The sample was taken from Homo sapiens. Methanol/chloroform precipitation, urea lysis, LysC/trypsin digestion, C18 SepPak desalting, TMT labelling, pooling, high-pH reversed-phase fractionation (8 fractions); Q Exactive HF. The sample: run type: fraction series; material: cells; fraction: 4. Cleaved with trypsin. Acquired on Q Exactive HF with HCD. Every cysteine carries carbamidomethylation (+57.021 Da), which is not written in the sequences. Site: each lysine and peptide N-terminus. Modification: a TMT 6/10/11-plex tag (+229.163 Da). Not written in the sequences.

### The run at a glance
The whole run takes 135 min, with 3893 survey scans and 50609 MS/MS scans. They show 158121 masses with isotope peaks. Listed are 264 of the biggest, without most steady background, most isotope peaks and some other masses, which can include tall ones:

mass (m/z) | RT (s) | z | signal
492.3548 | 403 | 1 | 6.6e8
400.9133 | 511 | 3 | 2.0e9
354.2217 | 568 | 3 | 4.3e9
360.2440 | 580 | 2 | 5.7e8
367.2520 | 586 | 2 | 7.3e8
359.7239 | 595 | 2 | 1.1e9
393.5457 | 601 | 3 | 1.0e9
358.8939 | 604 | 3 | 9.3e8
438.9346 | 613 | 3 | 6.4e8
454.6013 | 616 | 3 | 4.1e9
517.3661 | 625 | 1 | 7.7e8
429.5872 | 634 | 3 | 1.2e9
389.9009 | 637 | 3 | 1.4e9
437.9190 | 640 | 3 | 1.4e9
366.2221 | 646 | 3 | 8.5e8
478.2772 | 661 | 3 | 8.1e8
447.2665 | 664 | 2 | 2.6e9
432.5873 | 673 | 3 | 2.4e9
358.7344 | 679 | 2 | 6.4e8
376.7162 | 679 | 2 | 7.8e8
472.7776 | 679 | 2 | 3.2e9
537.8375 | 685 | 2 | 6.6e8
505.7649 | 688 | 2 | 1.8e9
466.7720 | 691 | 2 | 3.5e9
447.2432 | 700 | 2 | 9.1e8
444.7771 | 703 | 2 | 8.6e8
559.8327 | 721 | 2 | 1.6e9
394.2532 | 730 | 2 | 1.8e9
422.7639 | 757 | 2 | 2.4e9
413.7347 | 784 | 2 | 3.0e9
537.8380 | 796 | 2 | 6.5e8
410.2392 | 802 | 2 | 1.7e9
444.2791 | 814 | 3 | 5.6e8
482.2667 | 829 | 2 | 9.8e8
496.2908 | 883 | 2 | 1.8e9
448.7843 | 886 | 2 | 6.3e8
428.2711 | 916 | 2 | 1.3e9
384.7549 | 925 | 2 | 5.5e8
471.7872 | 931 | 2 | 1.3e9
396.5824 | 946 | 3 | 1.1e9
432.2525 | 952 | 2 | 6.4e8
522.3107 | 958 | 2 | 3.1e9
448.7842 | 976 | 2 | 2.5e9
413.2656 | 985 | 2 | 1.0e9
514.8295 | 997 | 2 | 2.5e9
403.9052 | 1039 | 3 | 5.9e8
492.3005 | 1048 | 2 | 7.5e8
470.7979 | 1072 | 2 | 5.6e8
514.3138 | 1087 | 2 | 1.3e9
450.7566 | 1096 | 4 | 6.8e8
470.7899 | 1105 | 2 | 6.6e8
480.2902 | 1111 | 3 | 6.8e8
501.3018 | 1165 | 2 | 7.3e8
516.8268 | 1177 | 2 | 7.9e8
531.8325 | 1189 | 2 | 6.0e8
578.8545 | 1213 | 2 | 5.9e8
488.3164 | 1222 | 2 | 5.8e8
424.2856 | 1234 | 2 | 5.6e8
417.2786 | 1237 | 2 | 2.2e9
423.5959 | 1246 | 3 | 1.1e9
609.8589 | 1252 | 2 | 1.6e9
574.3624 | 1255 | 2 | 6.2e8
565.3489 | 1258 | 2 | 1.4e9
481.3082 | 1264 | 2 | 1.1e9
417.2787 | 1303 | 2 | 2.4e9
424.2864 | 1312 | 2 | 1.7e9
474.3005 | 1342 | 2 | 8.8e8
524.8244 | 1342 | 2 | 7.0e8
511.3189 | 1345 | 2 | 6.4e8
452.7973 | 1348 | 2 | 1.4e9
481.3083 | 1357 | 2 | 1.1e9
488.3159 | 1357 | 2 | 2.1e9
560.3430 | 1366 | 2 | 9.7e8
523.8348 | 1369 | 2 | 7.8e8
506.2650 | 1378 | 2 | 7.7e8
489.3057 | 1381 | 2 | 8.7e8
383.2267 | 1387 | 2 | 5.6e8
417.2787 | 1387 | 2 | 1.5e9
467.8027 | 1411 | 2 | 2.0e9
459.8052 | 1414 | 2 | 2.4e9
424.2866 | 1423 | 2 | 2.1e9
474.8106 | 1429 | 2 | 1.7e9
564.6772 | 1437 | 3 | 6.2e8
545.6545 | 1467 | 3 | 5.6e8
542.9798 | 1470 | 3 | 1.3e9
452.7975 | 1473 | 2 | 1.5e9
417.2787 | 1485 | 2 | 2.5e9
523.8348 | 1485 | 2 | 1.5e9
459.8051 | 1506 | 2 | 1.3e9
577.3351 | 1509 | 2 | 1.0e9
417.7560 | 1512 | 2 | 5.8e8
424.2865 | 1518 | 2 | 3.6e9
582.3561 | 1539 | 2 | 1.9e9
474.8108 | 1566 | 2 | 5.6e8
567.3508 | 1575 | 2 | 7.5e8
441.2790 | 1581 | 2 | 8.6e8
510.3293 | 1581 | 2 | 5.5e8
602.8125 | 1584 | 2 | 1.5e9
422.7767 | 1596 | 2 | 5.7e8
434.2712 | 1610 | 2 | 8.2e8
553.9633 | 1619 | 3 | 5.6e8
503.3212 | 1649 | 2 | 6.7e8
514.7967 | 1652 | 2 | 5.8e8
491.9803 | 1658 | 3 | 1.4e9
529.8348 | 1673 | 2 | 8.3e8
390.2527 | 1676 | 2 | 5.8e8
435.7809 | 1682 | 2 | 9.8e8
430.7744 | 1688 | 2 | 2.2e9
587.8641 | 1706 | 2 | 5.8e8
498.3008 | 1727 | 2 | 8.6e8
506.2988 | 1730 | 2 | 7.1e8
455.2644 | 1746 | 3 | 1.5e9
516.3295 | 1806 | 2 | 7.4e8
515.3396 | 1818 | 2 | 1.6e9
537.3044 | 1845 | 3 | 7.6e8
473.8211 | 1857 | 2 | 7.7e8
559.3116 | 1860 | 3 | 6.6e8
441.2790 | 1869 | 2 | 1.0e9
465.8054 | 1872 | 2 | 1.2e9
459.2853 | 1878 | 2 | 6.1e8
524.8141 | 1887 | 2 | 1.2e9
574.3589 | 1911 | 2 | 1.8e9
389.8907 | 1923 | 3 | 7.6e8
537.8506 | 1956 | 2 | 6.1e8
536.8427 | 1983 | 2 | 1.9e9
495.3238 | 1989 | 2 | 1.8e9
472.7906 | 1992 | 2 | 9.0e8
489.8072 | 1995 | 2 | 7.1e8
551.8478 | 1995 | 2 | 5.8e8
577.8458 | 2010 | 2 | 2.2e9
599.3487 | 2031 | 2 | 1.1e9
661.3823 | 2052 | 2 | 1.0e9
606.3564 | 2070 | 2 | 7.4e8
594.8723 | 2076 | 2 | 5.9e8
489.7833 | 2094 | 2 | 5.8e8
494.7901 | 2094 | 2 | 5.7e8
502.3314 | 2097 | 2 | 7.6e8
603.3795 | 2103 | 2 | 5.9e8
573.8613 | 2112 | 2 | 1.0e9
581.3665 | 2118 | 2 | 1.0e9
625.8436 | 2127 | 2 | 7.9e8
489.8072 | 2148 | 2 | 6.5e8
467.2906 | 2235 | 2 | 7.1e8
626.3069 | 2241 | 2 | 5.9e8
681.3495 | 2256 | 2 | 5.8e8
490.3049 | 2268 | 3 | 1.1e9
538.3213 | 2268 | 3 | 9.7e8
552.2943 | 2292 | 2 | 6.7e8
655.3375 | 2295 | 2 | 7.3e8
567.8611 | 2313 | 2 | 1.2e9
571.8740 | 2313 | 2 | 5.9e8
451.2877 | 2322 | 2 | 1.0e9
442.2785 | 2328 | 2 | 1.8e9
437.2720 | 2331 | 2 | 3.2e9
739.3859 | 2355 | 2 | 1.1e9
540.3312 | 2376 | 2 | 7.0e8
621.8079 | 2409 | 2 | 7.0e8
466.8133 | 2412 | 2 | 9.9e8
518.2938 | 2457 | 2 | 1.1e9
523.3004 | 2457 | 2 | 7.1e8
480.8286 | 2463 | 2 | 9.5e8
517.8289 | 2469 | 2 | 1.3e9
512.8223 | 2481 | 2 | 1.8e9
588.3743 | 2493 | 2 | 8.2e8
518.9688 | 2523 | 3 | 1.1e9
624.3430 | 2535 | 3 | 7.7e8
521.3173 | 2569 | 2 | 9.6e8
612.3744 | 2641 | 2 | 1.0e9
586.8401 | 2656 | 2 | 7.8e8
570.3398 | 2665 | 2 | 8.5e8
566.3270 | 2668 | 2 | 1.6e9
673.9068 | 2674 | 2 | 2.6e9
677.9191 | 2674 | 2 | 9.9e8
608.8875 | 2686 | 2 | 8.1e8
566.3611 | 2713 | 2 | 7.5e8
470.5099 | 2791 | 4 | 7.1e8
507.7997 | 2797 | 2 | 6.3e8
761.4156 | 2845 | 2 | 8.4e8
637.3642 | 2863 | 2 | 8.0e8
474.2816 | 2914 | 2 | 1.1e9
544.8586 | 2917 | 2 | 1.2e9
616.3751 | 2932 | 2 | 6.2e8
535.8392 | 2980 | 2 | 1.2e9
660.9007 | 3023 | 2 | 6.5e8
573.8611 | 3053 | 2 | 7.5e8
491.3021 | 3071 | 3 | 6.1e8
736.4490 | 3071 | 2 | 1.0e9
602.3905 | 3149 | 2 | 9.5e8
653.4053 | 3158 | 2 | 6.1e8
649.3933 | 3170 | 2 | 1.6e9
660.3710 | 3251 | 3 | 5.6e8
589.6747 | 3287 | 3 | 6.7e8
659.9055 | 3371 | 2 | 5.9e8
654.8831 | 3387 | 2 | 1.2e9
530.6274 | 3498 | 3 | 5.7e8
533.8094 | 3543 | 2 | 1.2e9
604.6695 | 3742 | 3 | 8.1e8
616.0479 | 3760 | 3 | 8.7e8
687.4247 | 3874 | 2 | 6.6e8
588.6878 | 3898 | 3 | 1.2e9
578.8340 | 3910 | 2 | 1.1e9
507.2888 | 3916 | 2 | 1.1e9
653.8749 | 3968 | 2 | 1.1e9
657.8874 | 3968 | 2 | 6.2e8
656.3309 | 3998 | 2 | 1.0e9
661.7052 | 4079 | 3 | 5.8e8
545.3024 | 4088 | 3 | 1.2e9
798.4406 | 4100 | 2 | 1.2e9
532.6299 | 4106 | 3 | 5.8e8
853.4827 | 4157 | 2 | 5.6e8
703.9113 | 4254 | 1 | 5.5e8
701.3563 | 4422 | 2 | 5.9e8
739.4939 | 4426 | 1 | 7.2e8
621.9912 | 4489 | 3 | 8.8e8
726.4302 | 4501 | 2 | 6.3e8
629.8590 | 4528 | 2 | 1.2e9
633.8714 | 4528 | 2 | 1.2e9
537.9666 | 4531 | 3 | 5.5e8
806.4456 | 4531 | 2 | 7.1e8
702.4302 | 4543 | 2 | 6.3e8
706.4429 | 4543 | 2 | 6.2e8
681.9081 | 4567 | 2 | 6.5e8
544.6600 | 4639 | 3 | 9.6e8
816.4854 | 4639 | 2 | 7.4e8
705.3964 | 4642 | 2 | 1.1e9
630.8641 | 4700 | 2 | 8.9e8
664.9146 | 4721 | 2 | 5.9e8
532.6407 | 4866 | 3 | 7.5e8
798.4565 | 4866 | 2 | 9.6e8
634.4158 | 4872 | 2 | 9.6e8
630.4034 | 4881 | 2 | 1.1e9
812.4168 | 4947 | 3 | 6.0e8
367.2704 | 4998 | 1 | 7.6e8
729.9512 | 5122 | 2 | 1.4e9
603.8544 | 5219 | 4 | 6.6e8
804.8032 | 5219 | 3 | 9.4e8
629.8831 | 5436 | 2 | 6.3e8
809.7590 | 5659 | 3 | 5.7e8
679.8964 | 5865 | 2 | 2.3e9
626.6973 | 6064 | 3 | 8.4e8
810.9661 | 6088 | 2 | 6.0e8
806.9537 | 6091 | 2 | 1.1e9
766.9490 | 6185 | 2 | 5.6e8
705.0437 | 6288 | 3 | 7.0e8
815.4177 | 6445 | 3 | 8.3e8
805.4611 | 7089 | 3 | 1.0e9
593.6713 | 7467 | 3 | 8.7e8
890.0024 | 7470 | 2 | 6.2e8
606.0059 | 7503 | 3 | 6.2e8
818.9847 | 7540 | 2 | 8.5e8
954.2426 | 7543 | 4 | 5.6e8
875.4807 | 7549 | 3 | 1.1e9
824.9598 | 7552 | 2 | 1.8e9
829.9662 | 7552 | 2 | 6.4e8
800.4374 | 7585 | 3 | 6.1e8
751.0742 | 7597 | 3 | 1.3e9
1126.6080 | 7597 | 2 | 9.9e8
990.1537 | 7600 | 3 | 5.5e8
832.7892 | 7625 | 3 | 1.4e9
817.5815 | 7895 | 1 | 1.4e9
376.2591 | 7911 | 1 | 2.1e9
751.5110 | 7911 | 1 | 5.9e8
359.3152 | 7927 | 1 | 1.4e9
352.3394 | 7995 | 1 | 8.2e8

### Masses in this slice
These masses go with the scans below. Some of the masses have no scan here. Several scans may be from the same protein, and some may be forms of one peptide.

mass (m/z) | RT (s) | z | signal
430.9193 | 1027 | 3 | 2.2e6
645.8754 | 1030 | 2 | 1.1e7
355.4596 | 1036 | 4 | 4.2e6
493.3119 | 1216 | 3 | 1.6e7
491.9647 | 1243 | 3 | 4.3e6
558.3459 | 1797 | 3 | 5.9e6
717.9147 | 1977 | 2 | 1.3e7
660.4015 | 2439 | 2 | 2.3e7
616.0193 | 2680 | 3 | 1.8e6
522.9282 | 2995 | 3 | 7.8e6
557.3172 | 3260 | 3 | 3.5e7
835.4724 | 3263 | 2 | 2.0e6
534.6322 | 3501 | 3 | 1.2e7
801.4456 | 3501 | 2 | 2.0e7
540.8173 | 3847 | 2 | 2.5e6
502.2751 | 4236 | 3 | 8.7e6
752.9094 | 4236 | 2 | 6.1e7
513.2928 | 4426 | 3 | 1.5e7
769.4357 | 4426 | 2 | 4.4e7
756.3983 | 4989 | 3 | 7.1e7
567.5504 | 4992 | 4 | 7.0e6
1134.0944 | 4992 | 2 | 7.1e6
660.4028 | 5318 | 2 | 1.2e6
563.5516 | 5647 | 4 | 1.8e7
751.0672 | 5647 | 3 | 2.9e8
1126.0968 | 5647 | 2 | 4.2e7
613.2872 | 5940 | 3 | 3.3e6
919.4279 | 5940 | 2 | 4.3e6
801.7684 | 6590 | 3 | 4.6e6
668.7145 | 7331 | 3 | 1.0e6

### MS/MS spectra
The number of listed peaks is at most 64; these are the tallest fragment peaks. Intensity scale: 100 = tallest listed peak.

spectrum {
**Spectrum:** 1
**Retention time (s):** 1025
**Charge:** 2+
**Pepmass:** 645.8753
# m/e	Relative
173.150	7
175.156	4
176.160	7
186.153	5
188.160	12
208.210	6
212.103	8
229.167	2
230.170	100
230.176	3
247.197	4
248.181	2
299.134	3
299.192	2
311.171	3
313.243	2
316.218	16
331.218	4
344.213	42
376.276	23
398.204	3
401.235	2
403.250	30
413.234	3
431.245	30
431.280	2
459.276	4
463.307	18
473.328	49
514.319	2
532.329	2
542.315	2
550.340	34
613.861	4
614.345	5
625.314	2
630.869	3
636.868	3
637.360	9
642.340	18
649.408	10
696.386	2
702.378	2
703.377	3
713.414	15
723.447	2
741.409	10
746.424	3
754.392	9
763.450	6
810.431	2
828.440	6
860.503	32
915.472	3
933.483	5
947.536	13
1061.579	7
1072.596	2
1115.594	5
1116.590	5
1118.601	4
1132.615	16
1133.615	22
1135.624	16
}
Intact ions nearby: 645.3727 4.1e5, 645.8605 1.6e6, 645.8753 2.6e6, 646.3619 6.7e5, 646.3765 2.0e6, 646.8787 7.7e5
Explained peaks: 212.103 [int PN] | 230.170 [cleaved tag] | 299.134 [int SPN] | 311.171 [int PNV] | 316.218 [a1] | 344.213 [b1] | 376.276 [y1] | 398.204 [int SPNV] | 403.250 [a2] | 413.234 [b2-H2O] | 431.245 [b2] | 463.307 [y2] | 532.329 [y3-H2O] | 550.340 [y3] | 614.345 [a4] | 625.314 [b4-NH3] | 636.868 [precursor-H2O^2+] | 637.360 [precursor-NH3^2+] | 642.340 [b4] | 649.408 [y4] | 713.414 [a5] | 741.409 [b5] | 746.424 [y5-NH3] | 763.450 [y5] | 810.431 [b6-H2O] | 828.440 [b6] | 860.503 [y6] | 915.472 [b7] | 947.536 [y7]
Possible sequences: {"NSPNVSSK": 0.99}

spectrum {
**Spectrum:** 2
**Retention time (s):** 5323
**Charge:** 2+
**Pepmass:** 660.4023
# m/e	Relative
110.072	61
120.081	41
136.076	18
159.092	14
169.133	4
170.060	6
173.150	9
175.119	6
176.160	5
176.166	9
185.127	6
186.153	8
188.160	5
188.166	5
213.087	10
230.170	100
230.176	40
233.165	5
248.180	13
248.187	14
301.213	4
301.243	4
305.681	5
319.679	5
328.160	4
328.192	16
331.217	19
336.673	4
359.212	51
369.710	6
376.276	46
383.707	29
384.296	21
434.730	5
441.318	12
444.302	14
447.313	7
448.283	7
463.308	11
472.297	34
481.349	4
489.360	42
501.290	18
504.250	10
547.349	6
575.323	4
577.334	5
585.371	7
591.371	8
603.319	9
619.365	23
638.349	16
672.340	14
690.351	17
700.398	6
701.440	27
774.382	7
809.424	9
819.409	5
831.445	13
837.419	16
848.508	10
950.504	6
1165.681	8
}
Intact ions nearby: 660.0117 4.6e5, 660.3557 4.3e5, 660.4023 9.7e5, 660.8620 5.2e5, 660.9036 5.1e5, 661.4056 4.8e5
Explained peaks: 120.081 [imm F] | 230.170 [cleaved tag] | 331.217 [a1] | 359.212 [b1] | 376.276 [y1] | 444.302 [a2] | 472.297 [b2] | 489.360 [y2] | 591.371 [a3] | 619.365 [b3] | 701.440 [y4] | 831.445 [b5] | 848.508 [y5]
Possible sequences: {"EIFPDIK": 0.95}

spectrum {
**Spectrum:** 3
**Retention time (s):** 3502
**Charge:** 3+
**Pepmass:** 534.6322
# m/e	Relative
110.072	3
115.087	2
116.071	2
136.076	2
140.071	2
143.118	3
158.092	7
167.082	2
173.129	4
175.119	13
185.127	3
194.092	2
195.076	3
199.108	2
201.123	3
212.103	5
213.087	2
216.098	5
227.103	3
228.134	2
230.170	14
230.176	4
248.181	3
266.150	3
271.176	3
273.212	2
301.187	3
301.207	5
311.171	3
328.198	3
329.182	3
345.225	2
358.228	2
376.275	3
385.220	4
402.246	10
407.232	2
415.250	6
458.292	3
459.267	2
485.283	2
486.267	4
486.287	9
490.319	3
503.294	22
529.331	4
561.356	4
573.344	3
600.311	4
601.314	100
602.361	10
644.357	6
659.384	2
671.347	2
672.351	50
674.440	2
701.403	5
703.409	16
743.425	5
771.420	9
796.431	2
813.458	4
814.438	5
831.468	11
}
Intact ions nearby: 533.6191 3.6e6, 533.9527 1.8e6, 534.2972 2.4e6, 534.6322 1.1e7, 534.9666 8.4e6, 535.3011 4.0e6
Explained peaks: 158.092 [y1-NH3] | 173.129 [int TV-CO] | 175.119 [y1] | 201.123 [int TV] | 216.098 [int TGG] | 228.134 [int VQ] | 230.170 [cleaved tag] | 271.176 [y2-NH3] | 273.212 [a1] | 301.207 [b1] | 311.171 [int VQT-H2O] | 328.198 [y3-NH3] | 329.182 [int VQT] | 345.225 [y3] | 358.228 [b2] | 385.220 [y4-NH3] | 402.246 [y4] | 407.232 [y8-H2O^2+] | 415.250 [b3] | 458.292 [a4] | 485.283 [y5-H2O] | 486.267 [y5-NH3] | 486.287 [b4] | 503.294 [y5] | 601.314 [b5] | 602.361 [y6] | 644.357 [a6] | 672.351 [b6] | 703.409 [y7] | 743.425 [a7] | 771.420 [b7] | 813.458 [y8-H2O] | 814.438 [y8-NH3] | 831.468 [y8]
Possible sequences: {"AGGADAVQTVTGGLR": 0.99}

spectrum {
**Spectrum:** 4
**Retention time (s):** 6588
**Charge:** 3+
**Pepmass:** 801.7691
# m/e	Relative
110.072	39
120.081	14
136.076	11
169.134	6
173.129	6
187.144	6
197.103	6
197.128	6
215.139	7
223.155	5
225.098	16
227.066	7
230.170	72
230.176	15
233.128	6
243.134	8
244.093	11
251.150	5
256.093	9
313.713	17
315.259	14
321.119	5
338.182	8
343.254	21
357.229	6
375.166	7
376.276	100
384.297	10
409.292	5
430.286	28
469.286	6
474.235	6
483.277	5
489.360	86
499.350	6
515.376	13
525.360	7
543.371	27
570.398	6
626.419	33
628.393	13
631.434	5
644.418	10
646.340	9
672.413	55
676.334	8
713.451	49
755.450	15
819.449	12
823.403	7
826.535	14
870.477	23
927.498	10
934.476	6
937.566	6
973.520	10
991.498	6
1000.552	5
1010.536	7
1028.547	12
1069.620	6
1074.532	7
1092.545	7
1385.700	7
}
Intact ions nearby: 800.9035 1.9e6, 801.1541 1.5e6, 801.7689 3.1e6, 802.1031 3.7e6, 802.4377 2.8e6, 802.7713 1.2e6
Explained peaks: 110.072 [imm H] | 187.144 [int TL-CO] | 197.103 [int SH-CO] | 197.128 [int TL-H2O] | 215.139 [int TL] | 223.155 [int HL-CO] | 225.098 [int SH] | 230.170 [cleaved tag] | 243.134 [int IE] | 244.093 [int DQ] | 251.150 [int HL] | 313.713 [y3^2+] | 315.259 [a1] | 338.182 [int LSH] | 343.254 [b1] | 357.229 [y4^2+] | 376.276 [y1] | 430.286 [b2] | 469.286 [y6-NH3^2+] | 489.360 [y2] | 515.376 [a3] | 525.360 [b3-H2O] | 543.371 [b3] | 626.419 [y3] | 644.418 [a4] | 672.413 [b4] | 713.451 [y4] | 755.450 [b5-CH4SO] | 819.449 [b5] | 826.535 [y5] | 870.477 [b6-CH4SO] | 927.498 [b7-CH4SO] | 934.476 [b6] | 937.566 [y6-NH3] | 991.498 [b7] | 1028.547 [b8-CH4SO] | 1069.620 [y7] | 1074.532 [b8-H2O] | 1092.545 [b8] | 1385.700 [b11-CH4SO]
Possible sequences: {"ISIEM[+15.9949]N[+0.9840]GTLEDQLSHLK": 0.99}

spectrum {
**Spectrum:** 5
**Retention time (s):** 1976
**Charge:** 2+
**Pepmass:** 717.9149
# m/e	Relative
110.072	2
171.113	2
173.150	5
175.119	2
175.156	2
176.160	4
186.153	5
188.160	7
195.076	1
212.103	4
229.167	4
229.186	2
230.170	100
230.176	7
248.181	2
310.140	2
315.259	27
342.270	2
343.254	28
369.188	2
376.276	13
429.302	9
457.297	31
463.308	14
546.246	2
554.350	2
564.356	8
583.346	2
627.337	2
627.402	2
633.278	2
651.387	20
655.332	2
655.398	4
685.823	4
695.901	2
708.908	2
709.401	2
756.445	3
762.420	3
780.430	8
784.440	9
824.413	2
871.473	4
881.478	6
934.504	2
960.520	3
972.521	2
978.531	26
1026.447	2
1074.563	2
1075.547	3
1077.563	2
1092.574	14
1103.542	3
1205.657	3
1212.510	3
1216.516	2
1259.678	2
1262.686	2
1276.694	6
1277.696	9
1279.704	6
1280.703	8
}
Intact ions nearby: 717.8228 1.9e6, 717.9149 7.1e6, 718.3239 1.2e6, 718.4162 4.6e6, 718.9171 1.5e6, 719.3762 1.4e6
Explained peaks: 212.103 [int NP] | 230.170 [cleaved tag] | 315.259 [a1] | 343.254 [b1] | 376.276 [y1] | 429.302 [a2] | 457.297 [b2] | 463.308 [y2] | 554.350 [b3] | 564.356 [y3] | 627.402 [a4] | 651.387 [y4] | 655.398 [b4] | 708.908 [precursor-H2O^2+] | 709.401 [precursor-NH3^2+] | 756.445 [a5] | 762.420 [y5-H2O] | 780.430 [y5] | 784.440 [b5] | 871.473 [b6] | 881.478 [y6] | 960.520 [y7-H2O] | 972.521 [b7] | 978.531 [y7] | 1074.563 [y8-H2O] | 1075.547 [y8-NH3] | 1092.574 [y8]
Possible sequences: {"INPTESTSK": 0.99}

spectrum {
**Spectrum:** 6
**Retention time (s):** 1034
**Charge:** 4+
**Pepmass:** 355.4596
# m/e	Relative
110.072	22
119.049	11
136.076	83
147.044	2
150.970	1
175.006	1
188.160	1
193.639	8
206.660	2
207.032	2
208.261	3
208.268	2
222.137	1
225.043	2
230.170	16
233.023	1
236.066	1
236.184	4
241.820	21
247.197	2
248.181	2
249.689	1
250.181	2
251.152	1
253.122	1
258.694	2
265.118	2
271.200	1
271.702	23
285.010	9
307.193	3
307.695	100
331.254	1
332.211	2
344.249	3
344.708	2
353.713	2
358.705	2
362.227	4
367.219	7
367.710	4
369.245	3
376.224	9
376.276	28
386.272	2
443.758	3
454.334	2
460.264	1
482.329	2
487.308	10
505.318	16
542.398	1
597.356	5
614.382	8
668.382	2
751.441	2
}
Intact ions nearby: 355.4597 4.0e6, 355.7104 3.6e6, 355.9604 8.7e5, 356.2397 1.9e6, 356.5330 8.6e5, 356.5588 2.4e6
Explained peaks: 110.072 [imm H] | 136.076 [imm Y] | 193.639 [b1^2+] | 230.170 [cleaved tag] | 250.181 [b2^2+] | 251.152 [b4^3+] | 307.695 [b3^2+] | 367.219 [b4-H2O^2+] | 367.710 [b4-NH3^2+] | 376.224 [b4^2+] | 376.276 [y1] | 386.272 [b1] | 482.329 [b2-NH3] | 487.308 [y2-H2O] | 505.318 [y2] | 597.356 [b3-NH3] | 614.382 [b3] | 668.382 [y3] | 751.441 [b4]
Possible sequences: {"RLDHYEK": 0.99}

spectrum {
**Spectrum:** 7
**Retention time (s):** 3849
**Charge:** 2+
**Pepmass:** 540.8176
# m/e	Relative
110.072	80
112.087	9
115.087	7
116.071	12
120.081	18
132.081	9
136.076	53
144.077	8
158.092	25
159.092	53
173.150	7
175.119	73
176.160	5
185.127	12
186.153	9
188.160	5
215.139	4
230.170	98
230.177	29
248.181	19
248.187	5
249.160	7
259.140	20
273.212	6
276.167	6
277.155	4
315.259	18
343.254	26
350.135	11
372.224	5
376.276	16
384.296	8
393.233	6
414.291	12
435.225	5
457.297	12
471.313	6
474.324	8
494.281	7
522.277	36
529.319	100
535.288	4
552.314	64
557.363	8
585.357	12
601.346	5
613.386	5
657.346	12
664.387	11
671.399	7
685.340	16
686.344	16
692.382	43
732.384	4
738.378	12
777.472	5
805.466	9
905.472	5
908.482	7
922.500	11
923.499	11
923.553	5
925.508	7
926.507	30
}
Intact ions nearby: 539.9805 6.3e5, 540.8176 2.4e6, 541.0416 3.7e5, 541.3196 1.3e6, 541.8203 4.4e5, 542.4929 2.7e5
Explained peaks: 112.087 [imm R-NH3] | 136.076 [imm Y] | 158.092 [y1-NH3] | 175.119 [y1] | 215.139 [int LT] | 230.170 [cleaved tag] | 249.160 [int YL-CO] | 259.140 [y2-NH3] | 276.167 [y2] | 277.155 [int YL] | 315.259 [a1] | 343.254 [b1] | 350.135 [int ADY] | 372.224 [y3-NH3] | 414.291 [b2] | 529.319 [b3] | 535.288 [y4-NH3] | 552.314 [y4] | 664.387 [a4] | 692.382 [b4] | 738.378 [y6] | 777.472 [a5] | 805.466 [b5]
Possible sequences: {"IADYLTR": 0.99}

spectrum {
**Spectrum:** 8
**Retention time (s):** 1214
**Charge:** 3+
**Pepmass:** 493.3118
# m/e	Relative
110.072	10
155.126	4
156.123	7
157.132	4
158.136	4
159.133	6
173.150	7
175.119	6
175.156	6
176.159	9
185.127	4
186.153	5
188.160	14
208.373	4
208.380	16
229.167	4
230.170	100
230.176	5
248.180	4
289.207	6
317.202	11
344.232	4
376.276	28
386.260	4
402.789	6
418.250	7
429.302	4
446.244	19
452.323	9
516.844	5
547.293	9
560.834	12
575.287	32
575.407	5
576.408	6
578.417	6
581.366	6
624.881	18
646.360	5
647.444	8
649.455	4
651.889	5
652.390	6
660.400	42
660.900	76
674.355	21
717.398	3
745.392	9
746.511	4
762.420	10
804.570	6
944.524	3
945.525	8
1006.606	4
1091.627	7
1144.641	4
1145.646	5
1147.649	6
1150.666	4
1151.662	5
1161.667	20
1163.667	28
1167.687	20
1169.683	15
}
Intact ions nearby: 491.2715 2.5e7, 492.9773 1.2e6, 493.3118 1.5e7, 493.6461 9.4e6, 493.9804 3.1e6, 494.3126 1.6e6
Explained peaks: 230.170 [cleaved tag] | 289.207 [a1] | 317.202 [b1] | 376.276 [y1] | 402.789 [y3^2+] | 418.250 [a2] | 446.244 [b2] | 452.323 [y4^2+] | 516.844 [y5^2+] | 547.293 [a3] | 575.287 [b3] | 581.366 [y6^2+] | 646.360 [a4] | 674.355 [b4] | 717.398 [a5] | 745.392 [b5] | 804.570 [y3]
Possible sequences: {"SEEVAKK": 0.99}

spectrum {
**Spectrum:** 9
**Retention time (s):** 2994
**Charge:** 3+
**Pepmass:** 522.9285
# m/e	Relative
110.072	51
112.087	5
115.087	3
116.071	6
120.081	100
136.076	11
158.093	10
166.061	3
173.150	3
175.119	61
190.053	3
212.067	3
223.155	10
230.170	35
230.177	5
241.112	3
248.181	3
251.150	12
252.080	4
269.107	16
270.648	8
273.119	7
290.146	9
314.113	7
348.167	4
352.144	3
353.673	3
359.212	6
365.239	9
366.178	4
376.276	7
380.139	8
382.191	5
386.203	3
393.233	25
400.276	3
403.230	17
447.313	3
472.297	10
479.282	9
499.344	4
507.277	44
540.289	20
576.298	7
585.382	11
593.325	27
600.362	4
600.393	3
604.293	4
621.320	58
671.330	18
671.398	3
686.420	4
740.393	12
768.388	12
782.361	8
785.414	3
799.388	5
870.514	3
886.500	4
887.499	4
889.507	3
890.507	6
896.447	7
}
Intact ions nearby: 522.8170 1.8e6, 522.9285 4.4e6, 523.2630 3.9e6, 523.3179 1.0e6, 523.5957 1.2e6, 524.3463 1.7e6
Explained peaks: 110.072 [imm H] | 112.087 [imm R-NH3] | 120.081 [imm F] | 136.076 [imm Y] | 158.093 [y1-NH3] | 175.119 [y1] | 223.155 [int HL-CO] | 230.170 [cleaved tag] | 241.112 [int MH-CO] | 251.150 [int HL] | 269.107 [int MH] | 270.648 [y4^2+] | 273.119 [y2-NH3] | 290.146 [y2] | 365.239 [a1] | 366.178 [int HLD] | 382.191 [int MHL] | 386.203 [y3-NH3] | 393.233 [b1] | 403.230 [y3] | 479.282 [a2] | 507.277 [b2] | 540.289 [y4] | 593.325 [a3] | 604.293 [b3-NH3] | 621.320 [b3] | 671.330 [y5] | 740.393 [a4] | 768.388 [b4] | 782.361 [y6-NH3] | 799.388 [y6] | 896.447 [b5]
Possible sequences: {"YNNFQMHLDR": 0.99}

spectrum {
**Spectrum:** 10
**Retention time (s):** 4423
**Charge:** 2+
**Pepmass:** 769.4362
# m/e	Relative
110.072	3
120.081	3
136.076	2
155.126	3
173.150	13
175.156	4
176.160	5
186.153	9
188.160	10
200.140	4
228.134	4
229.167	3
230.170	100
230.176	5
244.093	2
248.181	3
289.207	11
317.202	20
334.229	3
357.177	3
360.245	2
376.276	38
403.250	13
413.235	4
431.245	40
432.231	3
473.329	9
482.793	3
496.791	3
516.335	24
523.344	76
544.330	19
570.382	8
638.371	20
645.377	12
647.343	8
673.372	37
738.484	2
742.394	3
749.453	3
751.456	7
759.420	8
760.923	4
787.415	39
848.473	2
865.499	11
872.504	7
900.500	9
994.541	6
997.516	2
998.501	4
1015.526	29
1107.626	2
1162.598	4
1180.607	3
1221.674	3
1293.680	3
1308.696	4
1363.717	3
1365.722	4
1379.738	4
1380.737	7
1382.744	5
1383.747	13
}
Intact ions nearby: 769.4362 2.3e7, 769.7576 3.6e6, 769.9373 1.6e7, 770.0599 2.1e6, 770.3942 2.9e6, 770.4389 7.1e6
Explained peaks: 120.081 [imm F] | 200.140 [int NL-CO] | 228.134 [int NL] | 230.170 [cleaved tag] | 244.093 [int EN] | 289.207 [a1] | 317.202 [b1] | 357.177 [int NLE] | 376.276 [y1] | 403.250 [a2] | 413.235 [b2-H2O] | 431.245 [b2] | 516.335 [a3] | 523.344 [y2] | 544.330 [b3] | 638.371 [y3] | 645.377 [a4] | 673.372 [b4] | 751.456 [y4] | 759.420 [a5] | 760.923 [precursor-NH3^2+] | 787.415 [b5] | 848.473 [y5-NH3] | 865.499 [y5] | 872.504 [a6] | 900.500 [b6] | 994.541 [y6] | 997.516 [b7-H2O] | 998.501 [b7-NH3] | 1015.526 [b7] | 1107.626 [y7] | 1162.598 [b8] | 1221.674 [y8]
Possible sequences: {"SNLENIDFK": 0.99}

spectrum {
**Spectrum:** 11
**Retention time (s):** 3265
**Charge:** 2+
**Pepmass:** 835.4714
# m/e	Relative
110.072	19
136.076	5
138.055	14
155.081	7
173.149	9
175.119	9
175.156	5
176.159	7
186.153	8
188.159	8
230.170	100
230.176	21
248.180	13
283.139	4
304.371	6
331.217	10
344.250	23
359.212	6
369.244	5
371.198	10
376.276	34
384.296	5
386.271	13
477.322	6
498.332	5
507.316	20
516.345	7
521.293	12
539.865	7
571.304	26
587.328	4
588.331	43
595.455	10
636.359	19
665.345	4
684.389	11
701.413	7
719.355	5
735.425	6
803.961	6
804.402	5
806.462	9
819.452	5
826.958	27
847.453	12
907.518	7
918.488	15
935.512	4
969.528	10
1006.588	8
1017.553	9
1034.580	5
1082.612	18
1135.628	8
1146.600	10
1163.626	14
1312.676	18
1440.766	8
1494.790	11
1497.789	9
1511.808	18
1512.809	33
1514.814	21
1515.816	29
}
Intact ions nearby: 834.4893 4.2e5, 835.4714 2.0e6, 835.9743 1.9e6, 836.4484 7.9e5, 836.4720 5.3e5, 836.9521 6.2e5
Explained peaks: 136.076 [imm Y] | 230.170 [cleaved tag] | 376.276 [y1] | 386.271 [b1] | 507.316 [y2] | 571.304 [b3-NH3] | 588.331 [b3] | 636.359 [y3] | 684.389 [b4-NH3] | 701.413 [b4] | 735.425 [y4] | 806.462 [y5] | 826.958 [precursor-NH3^2+] | 847.453 [b5-NH3] | 907.518 [a6] | 918.488 [b6-NH3] | 935.512 [b6] | 969.528 [y6] | 1006.588 [a7] | 1017.553 [b7-NH3] | 1034.580 [b7] | 1082.612 [y7] | 1135.628 [a8] | 1146.600 [b8-NH3] | 1163.626 [b8]
Possible sequences: {"RSDLYAVEMK": 0.99}

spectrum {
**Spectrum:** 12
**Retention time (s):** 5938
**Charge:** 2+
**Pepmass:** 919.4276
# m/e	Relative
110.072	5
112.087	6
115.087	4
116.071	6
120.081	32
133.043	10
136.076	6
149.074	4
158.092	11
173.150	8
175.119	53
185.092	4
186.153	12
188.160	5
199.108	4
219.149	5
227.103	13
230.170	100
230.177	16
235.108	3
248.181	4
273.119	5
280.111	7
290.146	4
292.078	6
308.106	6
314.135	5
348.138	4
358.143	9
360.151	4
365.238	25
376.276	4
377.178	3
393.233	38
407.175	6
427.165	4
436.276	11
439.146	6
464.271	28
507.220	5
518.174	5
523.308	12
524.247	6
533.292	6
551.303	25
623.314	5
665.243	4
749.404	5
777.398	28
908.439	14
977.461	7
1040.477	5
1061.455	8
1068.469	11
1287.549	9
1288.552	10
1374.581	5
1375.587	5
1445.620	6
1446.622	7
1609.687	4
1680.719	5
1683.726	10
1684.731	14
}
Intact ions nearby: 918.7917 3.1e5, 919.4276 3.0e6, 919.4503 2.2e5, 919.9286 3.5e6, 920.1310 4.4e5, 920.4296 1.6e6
Explained peaks: 112.087 [imm R-NH3] | 120.081 [imm F] | 133.043 [imm C(cam)] | 136.076 [imm Y] | 158.092 [y1-NH3] | 175.119 [y1] | 185.092 [int SP] | 199.108 [int PE-CO] | 227.103 [int PE] | 230.170 [cleaved tag] | 235.108 [int FS] | 273.119 [y2-NH3] | 280.111 [int CF-CO] | 290.146 [y2] | 292.078 [int MC] | 308.106 [int CF] | 314.135 [int SPE] | 358.143 [int PEM] | 360.151 [y3-NH3] | 365.238 [a1] | 377.178 [y3] | 393.233 [b1] | 407.175 [int CFV] | 436.276 [a2] | 439.146 [int MCF] | 464.271 [b2] | 507.220 [y4-NH3] | 518.174 [int PEMC] | 523.308 [a3] | 524.247 [y4] | 533.292 [b3-H2O] | 551.303 [b3] | 623.314 [y5] | 665.243 [int PEMCF] | 749.404 [a5] | 777.398 [b5] | 908.439 [b6] | 1040.477 [a7] | 1061.455 [y8] | 1068.469 [b7] | 1287.549 [y10] | 1288.552 [y10 iso1] | 1374.581 [y11] | 1375.587 [y11 iso1] | 1445.620 [y12] | 1446.622 [y12 iso1]
Possible sequences: {"YASPEMCFVFSDR": 0.99}

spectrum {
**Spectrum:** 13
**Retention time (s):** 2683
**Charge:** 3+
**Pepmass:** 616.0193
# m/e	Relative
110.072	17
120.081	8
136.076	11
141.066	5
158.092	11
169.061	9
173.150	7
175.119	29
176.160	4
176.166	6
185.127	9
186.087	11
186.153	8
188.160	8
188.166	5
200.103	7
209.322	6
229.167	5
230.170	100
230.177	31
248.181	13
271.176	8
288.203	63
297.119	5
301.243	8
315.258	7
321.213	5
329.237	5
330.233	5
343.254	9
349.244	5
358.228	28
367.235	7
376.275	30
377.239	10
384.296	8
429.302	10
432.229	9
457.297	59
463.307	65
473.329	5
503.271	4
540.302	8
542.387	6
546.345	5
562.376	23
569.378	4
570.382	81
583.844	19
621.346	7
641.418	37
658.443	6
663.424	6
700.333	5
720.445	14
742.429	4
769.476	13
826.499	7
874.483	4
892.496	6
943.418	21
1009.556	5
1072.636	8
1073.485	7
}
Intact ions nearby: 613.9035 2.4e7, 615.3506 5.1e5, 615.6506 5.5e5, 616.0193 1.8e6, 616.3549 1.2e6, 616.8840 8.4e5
Explained peaks: 158.092 [int QG-CO] | 185.127 [int LA] | 186.087 [int QG] | 200.103 [int AQ] | 230.170 [cleaved tag] | 330.233 [a2] | 358.228 [b2] | 376.275 [y1] | 429.302 [a3] | 457.297 [b3] | 463.307 [y2] | 542.387 [a4] | 562.376 [y3] | 570.382 [b4] | 641.418 [b5] | 663.424 [y4] | 720.445 [y5] | 769.476 [b6] | 826.499 [b7] | 874.483 [y7-H2O] | 892.496 [y7]
Possible sequences: {"GAVLAQGQGDGTVSK": 0.99}

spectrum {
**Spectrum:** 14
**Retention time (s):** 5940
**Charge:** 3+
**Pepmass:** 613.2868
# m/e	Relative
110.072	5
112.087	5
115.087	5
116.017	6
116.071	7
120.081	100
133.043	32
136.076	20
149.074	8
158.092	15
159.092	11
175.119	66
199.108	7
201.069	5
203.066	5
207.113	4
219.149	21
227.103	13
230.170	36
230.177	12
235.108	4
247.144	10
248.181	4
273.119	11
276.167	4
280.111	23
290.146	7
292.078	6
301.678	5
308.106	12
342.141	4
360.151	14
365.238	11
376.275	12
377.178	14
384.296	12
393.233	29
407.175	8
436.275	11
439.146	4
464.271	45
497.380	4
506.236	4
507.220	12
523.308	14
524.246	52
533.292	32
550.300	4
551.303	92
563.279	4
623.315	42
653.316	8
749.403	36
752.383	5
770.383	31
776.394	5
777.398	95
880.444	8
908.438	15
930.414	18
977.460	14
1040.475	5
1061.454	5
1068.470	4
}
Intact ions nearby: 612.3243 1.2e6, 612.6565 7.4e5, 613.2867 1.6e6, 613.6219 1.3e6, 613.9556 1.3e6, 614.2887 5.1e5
The same neutral mass as scan 12, at another charge and at about the same time. The peaks in common include scan 12's b6, b7, y1, y2, y3, y4, y5 and y8.
Explained peaks: 112.087 [imm R-NH3] | 120.081 [imm F] | 133.043 [imm C(cam)] | 136.076 [imm Y] | 158.092 [y1-NH3] | 175.119 [y1] | 199.108 [int PE-CO] | 203.066 [int SD] | 207.113 [int FS-CO] | 219.149 [int FV-CO] | 227.103 [int PE] | 230.170 [cleaved tag] | 235.108 [int FS] | 247.144 [int FV] | 273.119 [y2-NH3] | 280.111 [int CF-CO] | 290.146 [y2] | 292.078 [int MC] | 308.106 [int CF] | 360.151 [y3-NH3] | 365.238 [a1] | 377.178 [y3] | 393.233 [b1] | 407.175 [int CFV] | 436.275 [a2] | 439.146 [int MCF] | 464.271 [b2] | 506.236 [y4-H2O] | 507.220 [y4-NH3] | 523.308 [a3] | 524.246 [y4] | 533.292 [b3-H2O] | 551.303 [b3] | 623.315 [y5] | 749.403 [a5] | 770.383 [y6] | 777.398 [b5] | 880.444 [a6] | 908.438 [b6] | 930.414 [y7] | 1040.475 [a7] | 1061.454 [y8] | 1068.470 [b7]
Possible sequences: {"YASPEMCFVFSDR": 0.99}

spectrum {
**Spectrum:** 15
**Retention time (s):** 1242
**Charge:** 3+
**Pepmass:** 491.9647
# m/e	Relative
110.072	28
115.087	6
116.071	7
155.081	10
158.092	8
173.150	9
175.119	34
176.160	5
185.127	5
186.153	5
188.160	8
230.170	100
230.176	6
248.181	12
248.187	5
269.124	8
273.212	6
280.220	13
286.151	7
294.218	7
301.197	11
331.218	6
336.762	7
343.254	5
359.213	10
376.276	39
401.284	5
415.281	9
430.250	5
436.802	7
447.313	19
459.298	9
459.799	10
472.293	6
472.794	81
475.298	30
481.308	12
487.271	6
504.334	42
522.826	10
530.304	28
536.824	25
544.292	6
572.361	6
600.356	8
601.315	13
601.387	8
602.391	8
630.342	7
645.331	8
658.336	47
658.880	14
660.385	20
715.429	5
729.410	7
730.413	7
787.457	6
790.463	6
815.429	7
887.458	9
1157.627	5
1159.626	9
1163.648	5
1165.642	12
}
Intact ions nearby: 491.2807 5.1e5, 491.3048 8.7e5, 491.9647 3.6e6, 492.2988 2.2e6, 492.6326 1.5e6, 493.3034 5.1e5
Explained peaks: 158.092 [y1-NH3] | 175.119 [y1] | 230.170 [cleaved tag] | 286.151 [y2-NH3] | 294.218 [b1^2+] | 415.281 [b3^2+] | 472.794 [b4^2+] | 530.304 [y4] | 536.824 [b5^2+] | 645.331 [y5] | 887.458 [y7]
Possible sequences: {"KLEDQVQR": 0.99}
Apparently also in the isolation window: EAGGGGVGGPGAK (3+), giving 376.276 [y1] | 430.250 [b2] | 447.313 [y2] | 487.271 [b3] | 504.334 [y3] | 544.292 [b4] | 601.315 [b5] | 601.387 [y4] | 658.336 [b6] | 715.429 [y6]

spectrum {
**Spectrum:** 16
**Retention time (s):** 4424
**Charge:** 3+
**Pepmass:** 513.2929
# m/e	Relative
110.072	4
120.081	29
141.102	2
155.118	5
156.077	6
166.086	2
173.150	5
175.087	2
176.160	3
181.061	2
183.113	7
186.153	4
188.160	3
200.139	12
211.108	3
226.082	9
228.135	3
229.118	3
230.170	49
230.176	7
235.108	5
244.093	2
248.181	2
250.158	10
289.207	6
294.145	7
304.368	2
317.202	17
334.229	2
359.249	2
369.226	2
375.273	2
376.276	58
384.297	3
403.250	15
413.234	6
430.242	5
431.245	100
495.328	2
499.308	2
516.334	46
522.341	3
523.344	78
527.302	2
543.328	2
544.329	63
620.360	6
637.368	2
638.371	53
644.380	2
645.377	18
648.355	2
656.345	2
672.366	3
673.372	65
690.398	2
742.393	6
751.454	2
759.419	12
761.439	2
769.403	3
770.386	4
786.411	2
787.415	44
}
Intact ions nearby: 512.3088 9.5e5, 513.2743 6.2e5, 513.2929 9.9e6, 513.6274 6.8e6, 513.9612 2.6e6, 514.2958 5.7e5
The same neutral mass as scan 10, in a different charge state and at about the same time. Recurring here: that scan's b2, b3, b4, b5, y1, y2, y3 and y4.
Explained peaks: 120.081 [imm F] | 200.139 [int NL-CO] | 226.082 [int EN-H2O] | 228.135 [int NL] | 229.118 [int ID] | 230.170 [cleaved tag] | 244.093 [int EN] | 289.207 [a1] | 317.202 [b1] | 359.249 [y1-NH3] | 376.276 [y1] | 403.250 [a2] | 413.234 [b2-H2O] | 431.245 [b2] | 516.334 [a3] | 523.344 [y2] | 527.302 [b3-NH3] | 544.329 [b3] | 620.360 [y3-H2O] | 638.371 [y3] | 645.377 [a4] | 656.345 [b4-NH3] | 673.372 [b4] | 751.454 [y4] | 759.419 [a5] | 769.403 [b5-H2O] | 770.386 [b5-NH3] | 787.415 [b5]
Possible sequences: {"SNLENIDFK": 0.99}

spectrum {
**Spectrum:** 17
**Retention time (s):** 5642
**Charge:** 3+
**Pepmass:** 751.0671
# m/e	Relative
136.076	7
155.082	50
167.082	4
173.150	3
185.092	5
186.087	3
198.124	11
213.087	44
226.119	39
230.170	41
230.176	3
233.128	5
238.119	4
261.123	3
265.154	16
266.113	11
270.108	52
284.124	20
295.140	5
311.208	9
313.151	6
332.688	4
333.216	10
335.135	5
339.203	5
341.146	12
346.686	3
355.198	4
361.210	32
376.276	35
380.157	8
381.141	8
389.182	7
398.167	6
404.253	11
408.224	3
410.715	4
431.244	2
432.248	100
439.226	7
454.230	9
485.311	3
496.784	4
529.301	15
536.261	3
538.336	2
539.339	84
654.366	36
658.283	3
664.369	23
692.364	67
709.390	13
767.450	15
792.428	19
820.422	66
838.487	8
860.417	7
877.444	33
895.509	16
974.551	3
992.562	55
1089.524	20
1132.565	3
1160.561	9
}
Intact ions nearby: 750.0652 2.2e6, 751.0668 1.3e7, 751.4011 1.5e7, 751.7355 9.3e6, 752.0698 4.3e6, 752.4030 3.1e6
Explained peaks: 136.076 [imm Y] | 155.082 [int GP] | 185.092 [int PD-CO] | 186.087 [int QG] | 213.087 [int PD] | 226.119 [int PGA] | 230.170 [cleaved tag] | 233.128 [int PY-CO] | 261.123 [int PY] | 270.108 [int GPD] | 284.124 [int PDA] | 333.216 [a1] | 339.203 [int PGAL] | 341.146 [int GPDA] | 361.210 [b1] | 376.276 [y1] | 389.182 [int PYQ] | 398.167 [int QGPD] | 404.253 [a2] | 432.248 [b2] | 454.230 [int PGALD] | 496.784 [y7^2+] | 529.301 [b3] | 539.339 [y2] | 654.366 [y3] | 658.283 [int PYQGPD] | 664.369 [a4] | 692.364 [b4] | 767.450 [y4] | 792.428 [a5] | 820.422 [b5] | 838.487 [y5] | 860.417 [b6-NH3] | 877.444 [b6] | 895.509 [y6] | 974.551 [y7-H2O] | 992.562 [y7] | 1089.524 [b8] | 1132.565 [a9] | 1160.561 [b9]
Possible sequences: {"MAPYQGPDAVPGALDYK": 0.99}

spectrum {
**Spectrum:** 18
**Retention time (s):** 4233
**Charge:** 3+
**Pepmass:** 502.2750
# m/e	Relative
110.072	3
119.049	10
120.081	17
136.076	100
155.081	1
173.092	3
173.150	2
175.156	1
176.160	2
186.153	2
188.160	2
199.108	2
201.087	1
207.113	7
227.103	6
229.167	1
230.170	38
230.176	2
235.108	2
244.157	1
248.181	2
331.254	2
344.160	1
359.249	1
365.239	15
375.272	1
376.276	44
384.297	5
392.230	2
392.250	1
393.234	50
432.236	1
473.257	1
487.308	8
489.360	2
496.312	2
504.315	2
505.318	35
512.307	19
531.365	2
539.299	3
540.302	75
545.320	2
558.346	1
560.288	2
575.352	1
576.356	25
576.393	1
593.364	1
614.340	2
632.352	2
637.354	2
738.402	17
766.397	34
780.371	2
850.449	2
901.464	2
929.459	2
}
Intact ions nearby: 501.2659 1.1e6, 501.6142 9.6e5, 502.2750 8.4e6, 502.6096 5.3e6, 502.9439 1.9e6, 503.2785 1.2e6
Explained peaks: 120.081 [imm F] | 136.076 [imm Y] | 173.092 [int AE-CO] | 199.108 [int PE-CO] | 201.087 [int AE] | 207.113 [int YA-CO] | 227.103 [int PE] | 230.170 [cleaved tag] | 235.108 [int YA] | 244.157 [y2-H2O^2+] | 359.249 [y1-NH3] | 365.239 [a1] | 376.276 [y1] | 393.234 [b1] | 487.308 [y2-H2O] | 505.318 [y2] | 512.307 [a2] | 540.302 [b2] | 558.346 [y3-H2O] | 576.356 [y3] | 637.354 [b3] | 738.402 [a4] | 766.397 [b4] | 850.449 [y5-H2O] | 901.464 [a5] | 929.459 [b5]
Possible sequences: {"YFPEYAEK": 0.99}

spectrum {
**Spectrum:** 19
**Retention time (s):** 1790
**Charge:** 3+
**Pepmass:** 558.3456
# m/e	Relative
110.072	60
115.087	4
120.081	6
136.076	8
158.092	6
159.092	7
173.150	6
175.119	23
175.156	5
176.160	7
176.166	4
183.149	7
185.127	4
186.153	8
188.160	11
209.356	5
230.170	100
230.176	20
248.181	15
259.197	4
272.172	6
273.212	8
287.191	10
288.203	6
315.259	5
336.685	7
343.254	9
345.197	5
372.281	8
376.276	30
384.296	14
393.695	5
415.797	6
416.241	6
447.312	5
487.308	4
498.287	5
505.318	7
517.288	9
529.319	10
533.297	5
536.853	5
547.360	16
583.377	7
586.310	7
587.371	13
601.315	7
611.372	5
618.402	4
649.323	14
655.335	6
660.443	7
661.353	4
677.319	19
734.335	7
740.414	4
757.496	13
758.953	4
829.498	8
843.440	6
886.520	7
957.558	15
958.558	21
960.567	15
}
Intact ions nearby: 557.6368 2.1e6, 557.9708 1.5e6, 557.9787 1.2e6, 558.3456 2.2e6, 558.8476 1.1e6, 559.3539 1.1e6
Explained peaks: 230.170 [cleaved tag] | 345.197 [b1] | 376.276 [y1] | 415.797 [y3^2+] | 601.315 [b3] | 843.440 [b5]
Possible sequences: {"DQQLEPKK": 0.90}

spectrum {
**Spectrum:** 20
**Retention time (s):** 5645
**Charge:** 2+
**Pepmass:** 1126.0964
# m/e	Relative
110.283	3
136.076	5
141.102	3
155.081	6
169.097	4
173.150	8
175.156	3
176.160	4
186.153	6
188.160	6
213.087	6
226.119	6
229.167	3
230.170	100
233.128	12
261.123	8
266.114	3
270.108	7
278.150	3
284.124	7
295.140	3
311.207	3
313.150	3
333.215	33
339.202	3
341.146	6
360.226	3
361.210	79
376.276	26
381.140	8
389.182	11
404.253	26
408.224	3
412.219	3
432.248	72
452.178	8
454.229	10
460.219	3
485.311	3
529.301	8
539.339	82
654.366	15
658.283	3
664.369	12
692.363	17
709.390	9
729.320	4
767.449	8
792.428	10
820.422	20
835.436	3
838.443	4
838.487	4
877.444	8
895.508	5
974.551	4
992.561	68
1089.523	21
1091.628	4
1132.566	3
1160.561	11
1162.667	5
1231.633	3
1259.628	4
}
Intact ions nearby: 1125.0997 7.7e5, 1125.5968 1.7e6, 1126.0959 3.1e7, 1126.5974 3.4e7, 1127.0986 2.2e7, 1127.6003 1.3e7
The same neutral mass as scan 17, at another charge and at about the same time. The peaks in common include that scan's b9, y1, y2, y3, y4, y5, y6 and y7.
Explained peaks: 136.076 [imm Y] | 141.102 [int AP-CO] | 155.081 [int GP] | 169.097 [int AP] | 213.087 [int PD] | 226.119 [int PGA] | 230.170 [cleaved tag] | 233.128 [int PY-CO] | 261.123 [int PY] | 270.108 [int GPD] | 284.124 [int PDA] | 333.215 [a1] | 339.202 [int PGAL] | 341.146 [int GPDA] | 361.210 [b1] | 376.276 [y1] | 389.182 [int PYQ] | 404.253 [a2] | 432.248 [b2] | 454.229 [int PGALD] | 460.219 [int APYQ] | 529.301 [b3] | 539.339 [y2] | 654.366 [y3] | 658.283 [int PYQGPD] | 664.369 [a4] | 692.363 [b4] | 767.449 [y4] | 792.428 [a5] | 820.422 [b5] | 838.487 [y5] | 877.444 [b6] | 895.508 [y6] | 974.551 [y7-H2O] | 992.561 [y7] | 1089.523 [b8] | 1091.628 [y8] | 1132.566 [a9] | 1160.561 [b9] | 1162.667 [y9] | 1231.633 [a10] | 1259.628 [b10]
Possible sequences: {"MAPYQGPDAVPGALDYK": 0.99}

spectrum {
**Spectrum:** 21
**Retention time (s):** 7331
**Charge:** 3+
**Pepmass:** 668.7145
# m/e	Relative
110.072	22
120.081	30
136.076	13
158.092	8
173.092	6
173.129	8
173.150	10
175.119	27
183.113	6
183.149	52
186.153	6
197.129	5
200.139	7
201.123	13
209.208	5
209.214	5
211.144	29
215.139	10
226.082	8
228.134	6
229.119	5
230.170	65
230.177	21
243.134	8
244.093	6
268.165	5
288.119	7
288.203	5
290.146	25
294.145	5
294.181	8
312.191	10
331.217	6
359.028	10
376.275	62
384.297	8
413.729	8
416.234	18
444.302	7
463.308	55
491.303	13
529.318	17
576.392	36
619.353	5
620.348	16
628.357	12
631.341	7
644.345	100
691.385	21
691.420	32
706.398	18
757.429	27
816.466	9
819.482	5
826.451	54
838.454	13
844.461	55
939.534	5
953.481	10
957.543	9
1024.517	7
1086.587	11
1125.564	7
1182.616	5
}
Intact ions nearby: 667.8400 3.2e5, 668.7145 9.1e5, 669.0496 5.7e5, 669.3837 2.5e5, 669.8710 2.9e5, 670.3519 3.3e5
Explained peaks: 173.129 [int LS-CO] | 183.113 [int LS-H2O] | 200.139 [int NL-CO] | 201.123 [int LS] | 215.139 [int EL-CO] | 226.082 [int EN-H2O] | 228.134 [int NL] | 229.119 [int LD] | 230.170 [cleaved tag] | 243.134 [int EL] | 244.093 [int EN] | 376.275 [y1] | 416.234 [b2] | 463.308 [y2] | 529.318 [b3] | 576.392 [y3] | 644.345 [b4] | 691.420 [y4] | 757.429 [b5] | 816.466 [a6] | 826.451 [b6-H2O] | 844.461 [b6] | 939.534 [b7-H2O] | 957.543 [b7] | 1086.587 [b8] | 1182.616 [b9-H2O]
Possible sequences: {"GELDLSLENLDLSK": 0.99}

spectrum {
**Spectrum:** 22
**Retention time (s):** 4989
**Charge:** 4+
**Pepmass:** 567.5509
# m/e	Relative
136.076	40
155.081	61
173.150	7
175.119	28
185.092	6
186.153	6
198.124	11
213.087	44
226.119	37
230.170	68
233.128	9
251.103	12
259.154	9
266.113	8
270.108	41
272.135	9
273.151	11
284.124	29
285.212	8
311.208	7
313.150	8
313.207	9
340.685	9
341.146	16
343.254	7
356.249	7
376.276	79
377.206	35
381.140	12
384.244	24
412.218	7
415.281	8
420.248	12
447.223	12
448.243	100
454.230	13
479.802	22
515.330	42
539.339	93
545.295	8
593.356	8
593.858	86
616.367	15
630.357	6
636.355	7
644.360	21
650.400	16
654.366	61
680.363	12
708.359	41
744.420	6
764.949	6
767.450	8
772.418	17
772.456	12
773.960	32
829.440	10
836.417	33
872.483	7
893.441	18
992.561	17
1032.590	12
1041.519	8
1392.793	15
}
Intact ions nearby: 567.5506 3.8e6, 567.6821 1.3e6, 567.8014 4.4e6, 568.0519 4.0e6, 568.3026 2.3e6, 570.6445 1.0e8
Against scan 17, the neutral mass is about 16.00 Da heavier. Shared peaks include scan 17's y1, y2, y3, y4 and y7. Shifted by that mass: that scan's b1 to 377.206, b2 to 448.243, b3 to 545.295, b4 to 708.359, b5 to 836.417.
Explained peaks: 136.076 [imm Y] | 226.119 [int PGA] | 230.170 [cleaved tag] | 270.108 [int GPD] | 284.124 [int PDA] | 341.146 [int GPDA] | 376.276 [y1] | 377.206 [b1] | 384.244 [b2-CH4SO] | 420.248 [a2] | 448.243 [b2] | 454.230 [int PGALD] | 539.339 [y2] | 545.295 [b3] | 636.355 [y3-H2O] | 644.360 [b4-CH4SO] | 654.366 [y3] | 680.363 [a4] | 708.359 [b4] | 767.450 [y4] | 772.418 [b5-CH4SO] | 829.440 [b6-CH4SO] | 836.417 [b5] | 893.441 [b6] | 992.561 [y7] | 1041.519 [b8-CH4SO]
Possible sequences: {"M[+15.9949]APYQGPDAVPGALDYK": 0.99}

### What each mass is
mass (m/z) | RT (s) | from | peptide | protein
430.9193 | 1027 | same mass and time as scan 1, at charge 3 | NSPNVSSK | MEAK7
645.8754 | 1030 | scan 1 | NSPNVSSK | MEAK7
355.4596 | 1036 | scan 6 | RLDHYEK | SEC24D
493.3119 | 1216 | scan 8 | SEEVAKK | SMAP1
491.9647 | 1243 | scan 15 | KLEDQVQR | MOSPD2
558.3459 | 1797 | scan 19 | DQQLEPKK | SMAP1
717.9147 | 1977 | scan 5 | INPTESTSK | MOSPD2
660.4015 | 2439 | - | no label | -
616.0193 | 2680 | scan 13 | GAVLAQGQGDGTVSK | RFX5
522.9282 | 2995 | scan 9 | YNNFQMHLDR | SEC24D
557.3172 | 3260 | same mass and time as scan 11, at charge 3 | RSDLYAVEMK | NIT2
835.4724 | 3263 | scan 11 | RSDLYAVEMK | NIT2
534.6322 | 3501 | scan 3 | AGGADAVQTVTGGLR | EHD4
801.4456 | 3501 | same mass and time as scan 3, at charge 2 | AGGADAVQTVTGGLR | EHD4
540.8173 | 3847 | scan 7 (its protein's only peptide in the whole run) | IADYLTR | CIP2A (rests on one peptide)
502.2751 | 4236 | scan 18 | YFPEYAEK | NIT2
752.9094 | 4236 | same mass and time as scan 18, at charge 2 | YFPEYAEK | NIT2
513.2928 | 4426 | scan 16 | SNLENIDFK | ADSL
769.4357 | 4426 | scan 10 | SNLENIDFK | ADSL
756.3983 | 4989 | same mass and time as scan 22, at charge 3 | M[+15.9949]APYQGPDAVPGALDYK | ACTN4
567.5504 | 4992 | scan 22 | M[+15.9949]APYQGPDAVPGALDYK | ACTN4
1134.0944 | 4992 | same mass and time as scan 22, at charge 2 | M[+15.9949]APYQGPDAVPGALDYK | ACTN4
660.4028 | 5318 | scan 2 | EIFPDIK | RFX5
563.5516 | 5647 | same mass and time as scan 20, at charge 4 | MAPYQGPDAVPGALDYK | ACTN4
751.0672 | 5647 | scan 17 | MAPYQGPDAVPGALDYK | ACTN4
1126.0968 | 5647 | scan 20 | MAPYQGPDAVPGALDYK | ACTN4
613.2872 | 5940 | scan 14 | YASPEMCFVFSDR | ADSL
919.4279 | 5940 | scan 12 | YASPEMCFVFSDR | ADSL
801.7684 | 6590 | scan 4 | ISIEM[+15.9949]N[+0.9840]GTLEDQLSHLK | ACTN4
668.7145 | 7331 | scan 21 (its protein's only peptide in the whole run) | GELDLSLENLDLSK | OTUD4 (rests on one peptide)

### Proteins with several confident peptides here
- Scans 2 and 13: 2 peptides of DNA-binding protein RFX5 (RFX5, P48382). These scans cover residues 141-147 and 527-541 of its 616 residues.
- Scans 4, 17, 20 and 22: 2 peptides of Alpha-actinin-4 (ACTN4, O43707). These scans cover residues 675-691 and 883-899 of its 911 residues.
- Scans 5 and 15: 2 peptides of Motile sperm domain-containing protein 2 (MOSPD2, Q8NHP6). These scans cover residues 294-302 and 483-490 of its 518 residues.
- Scans 6 and 9: 2 peptides of Protein transport protein Sec24D (SEC24D, O94855). These scans cover residues 408-414 and 661-670 of its 1032 residues.
- Scans 8 and 19: 2 peptides of Stromal membrane-associated protein 1 (SMAP1, Q8IYB5). These scans cover residues 197-204 and 292-298 of its 467 residues.
- Scans 10, 12, 14 and 16: 2 peptides of Adenylosuccinate lyase (ADSL, P30566). These scans cover residues 21-33 and 67-75 of its 484 residues.
- Scans 11 and 18: 2 peptides of Omega-amidase NIT2 (NIT2, Q9NQR4). These scans cover residues 53-60 and 265-274 of its 276 residues.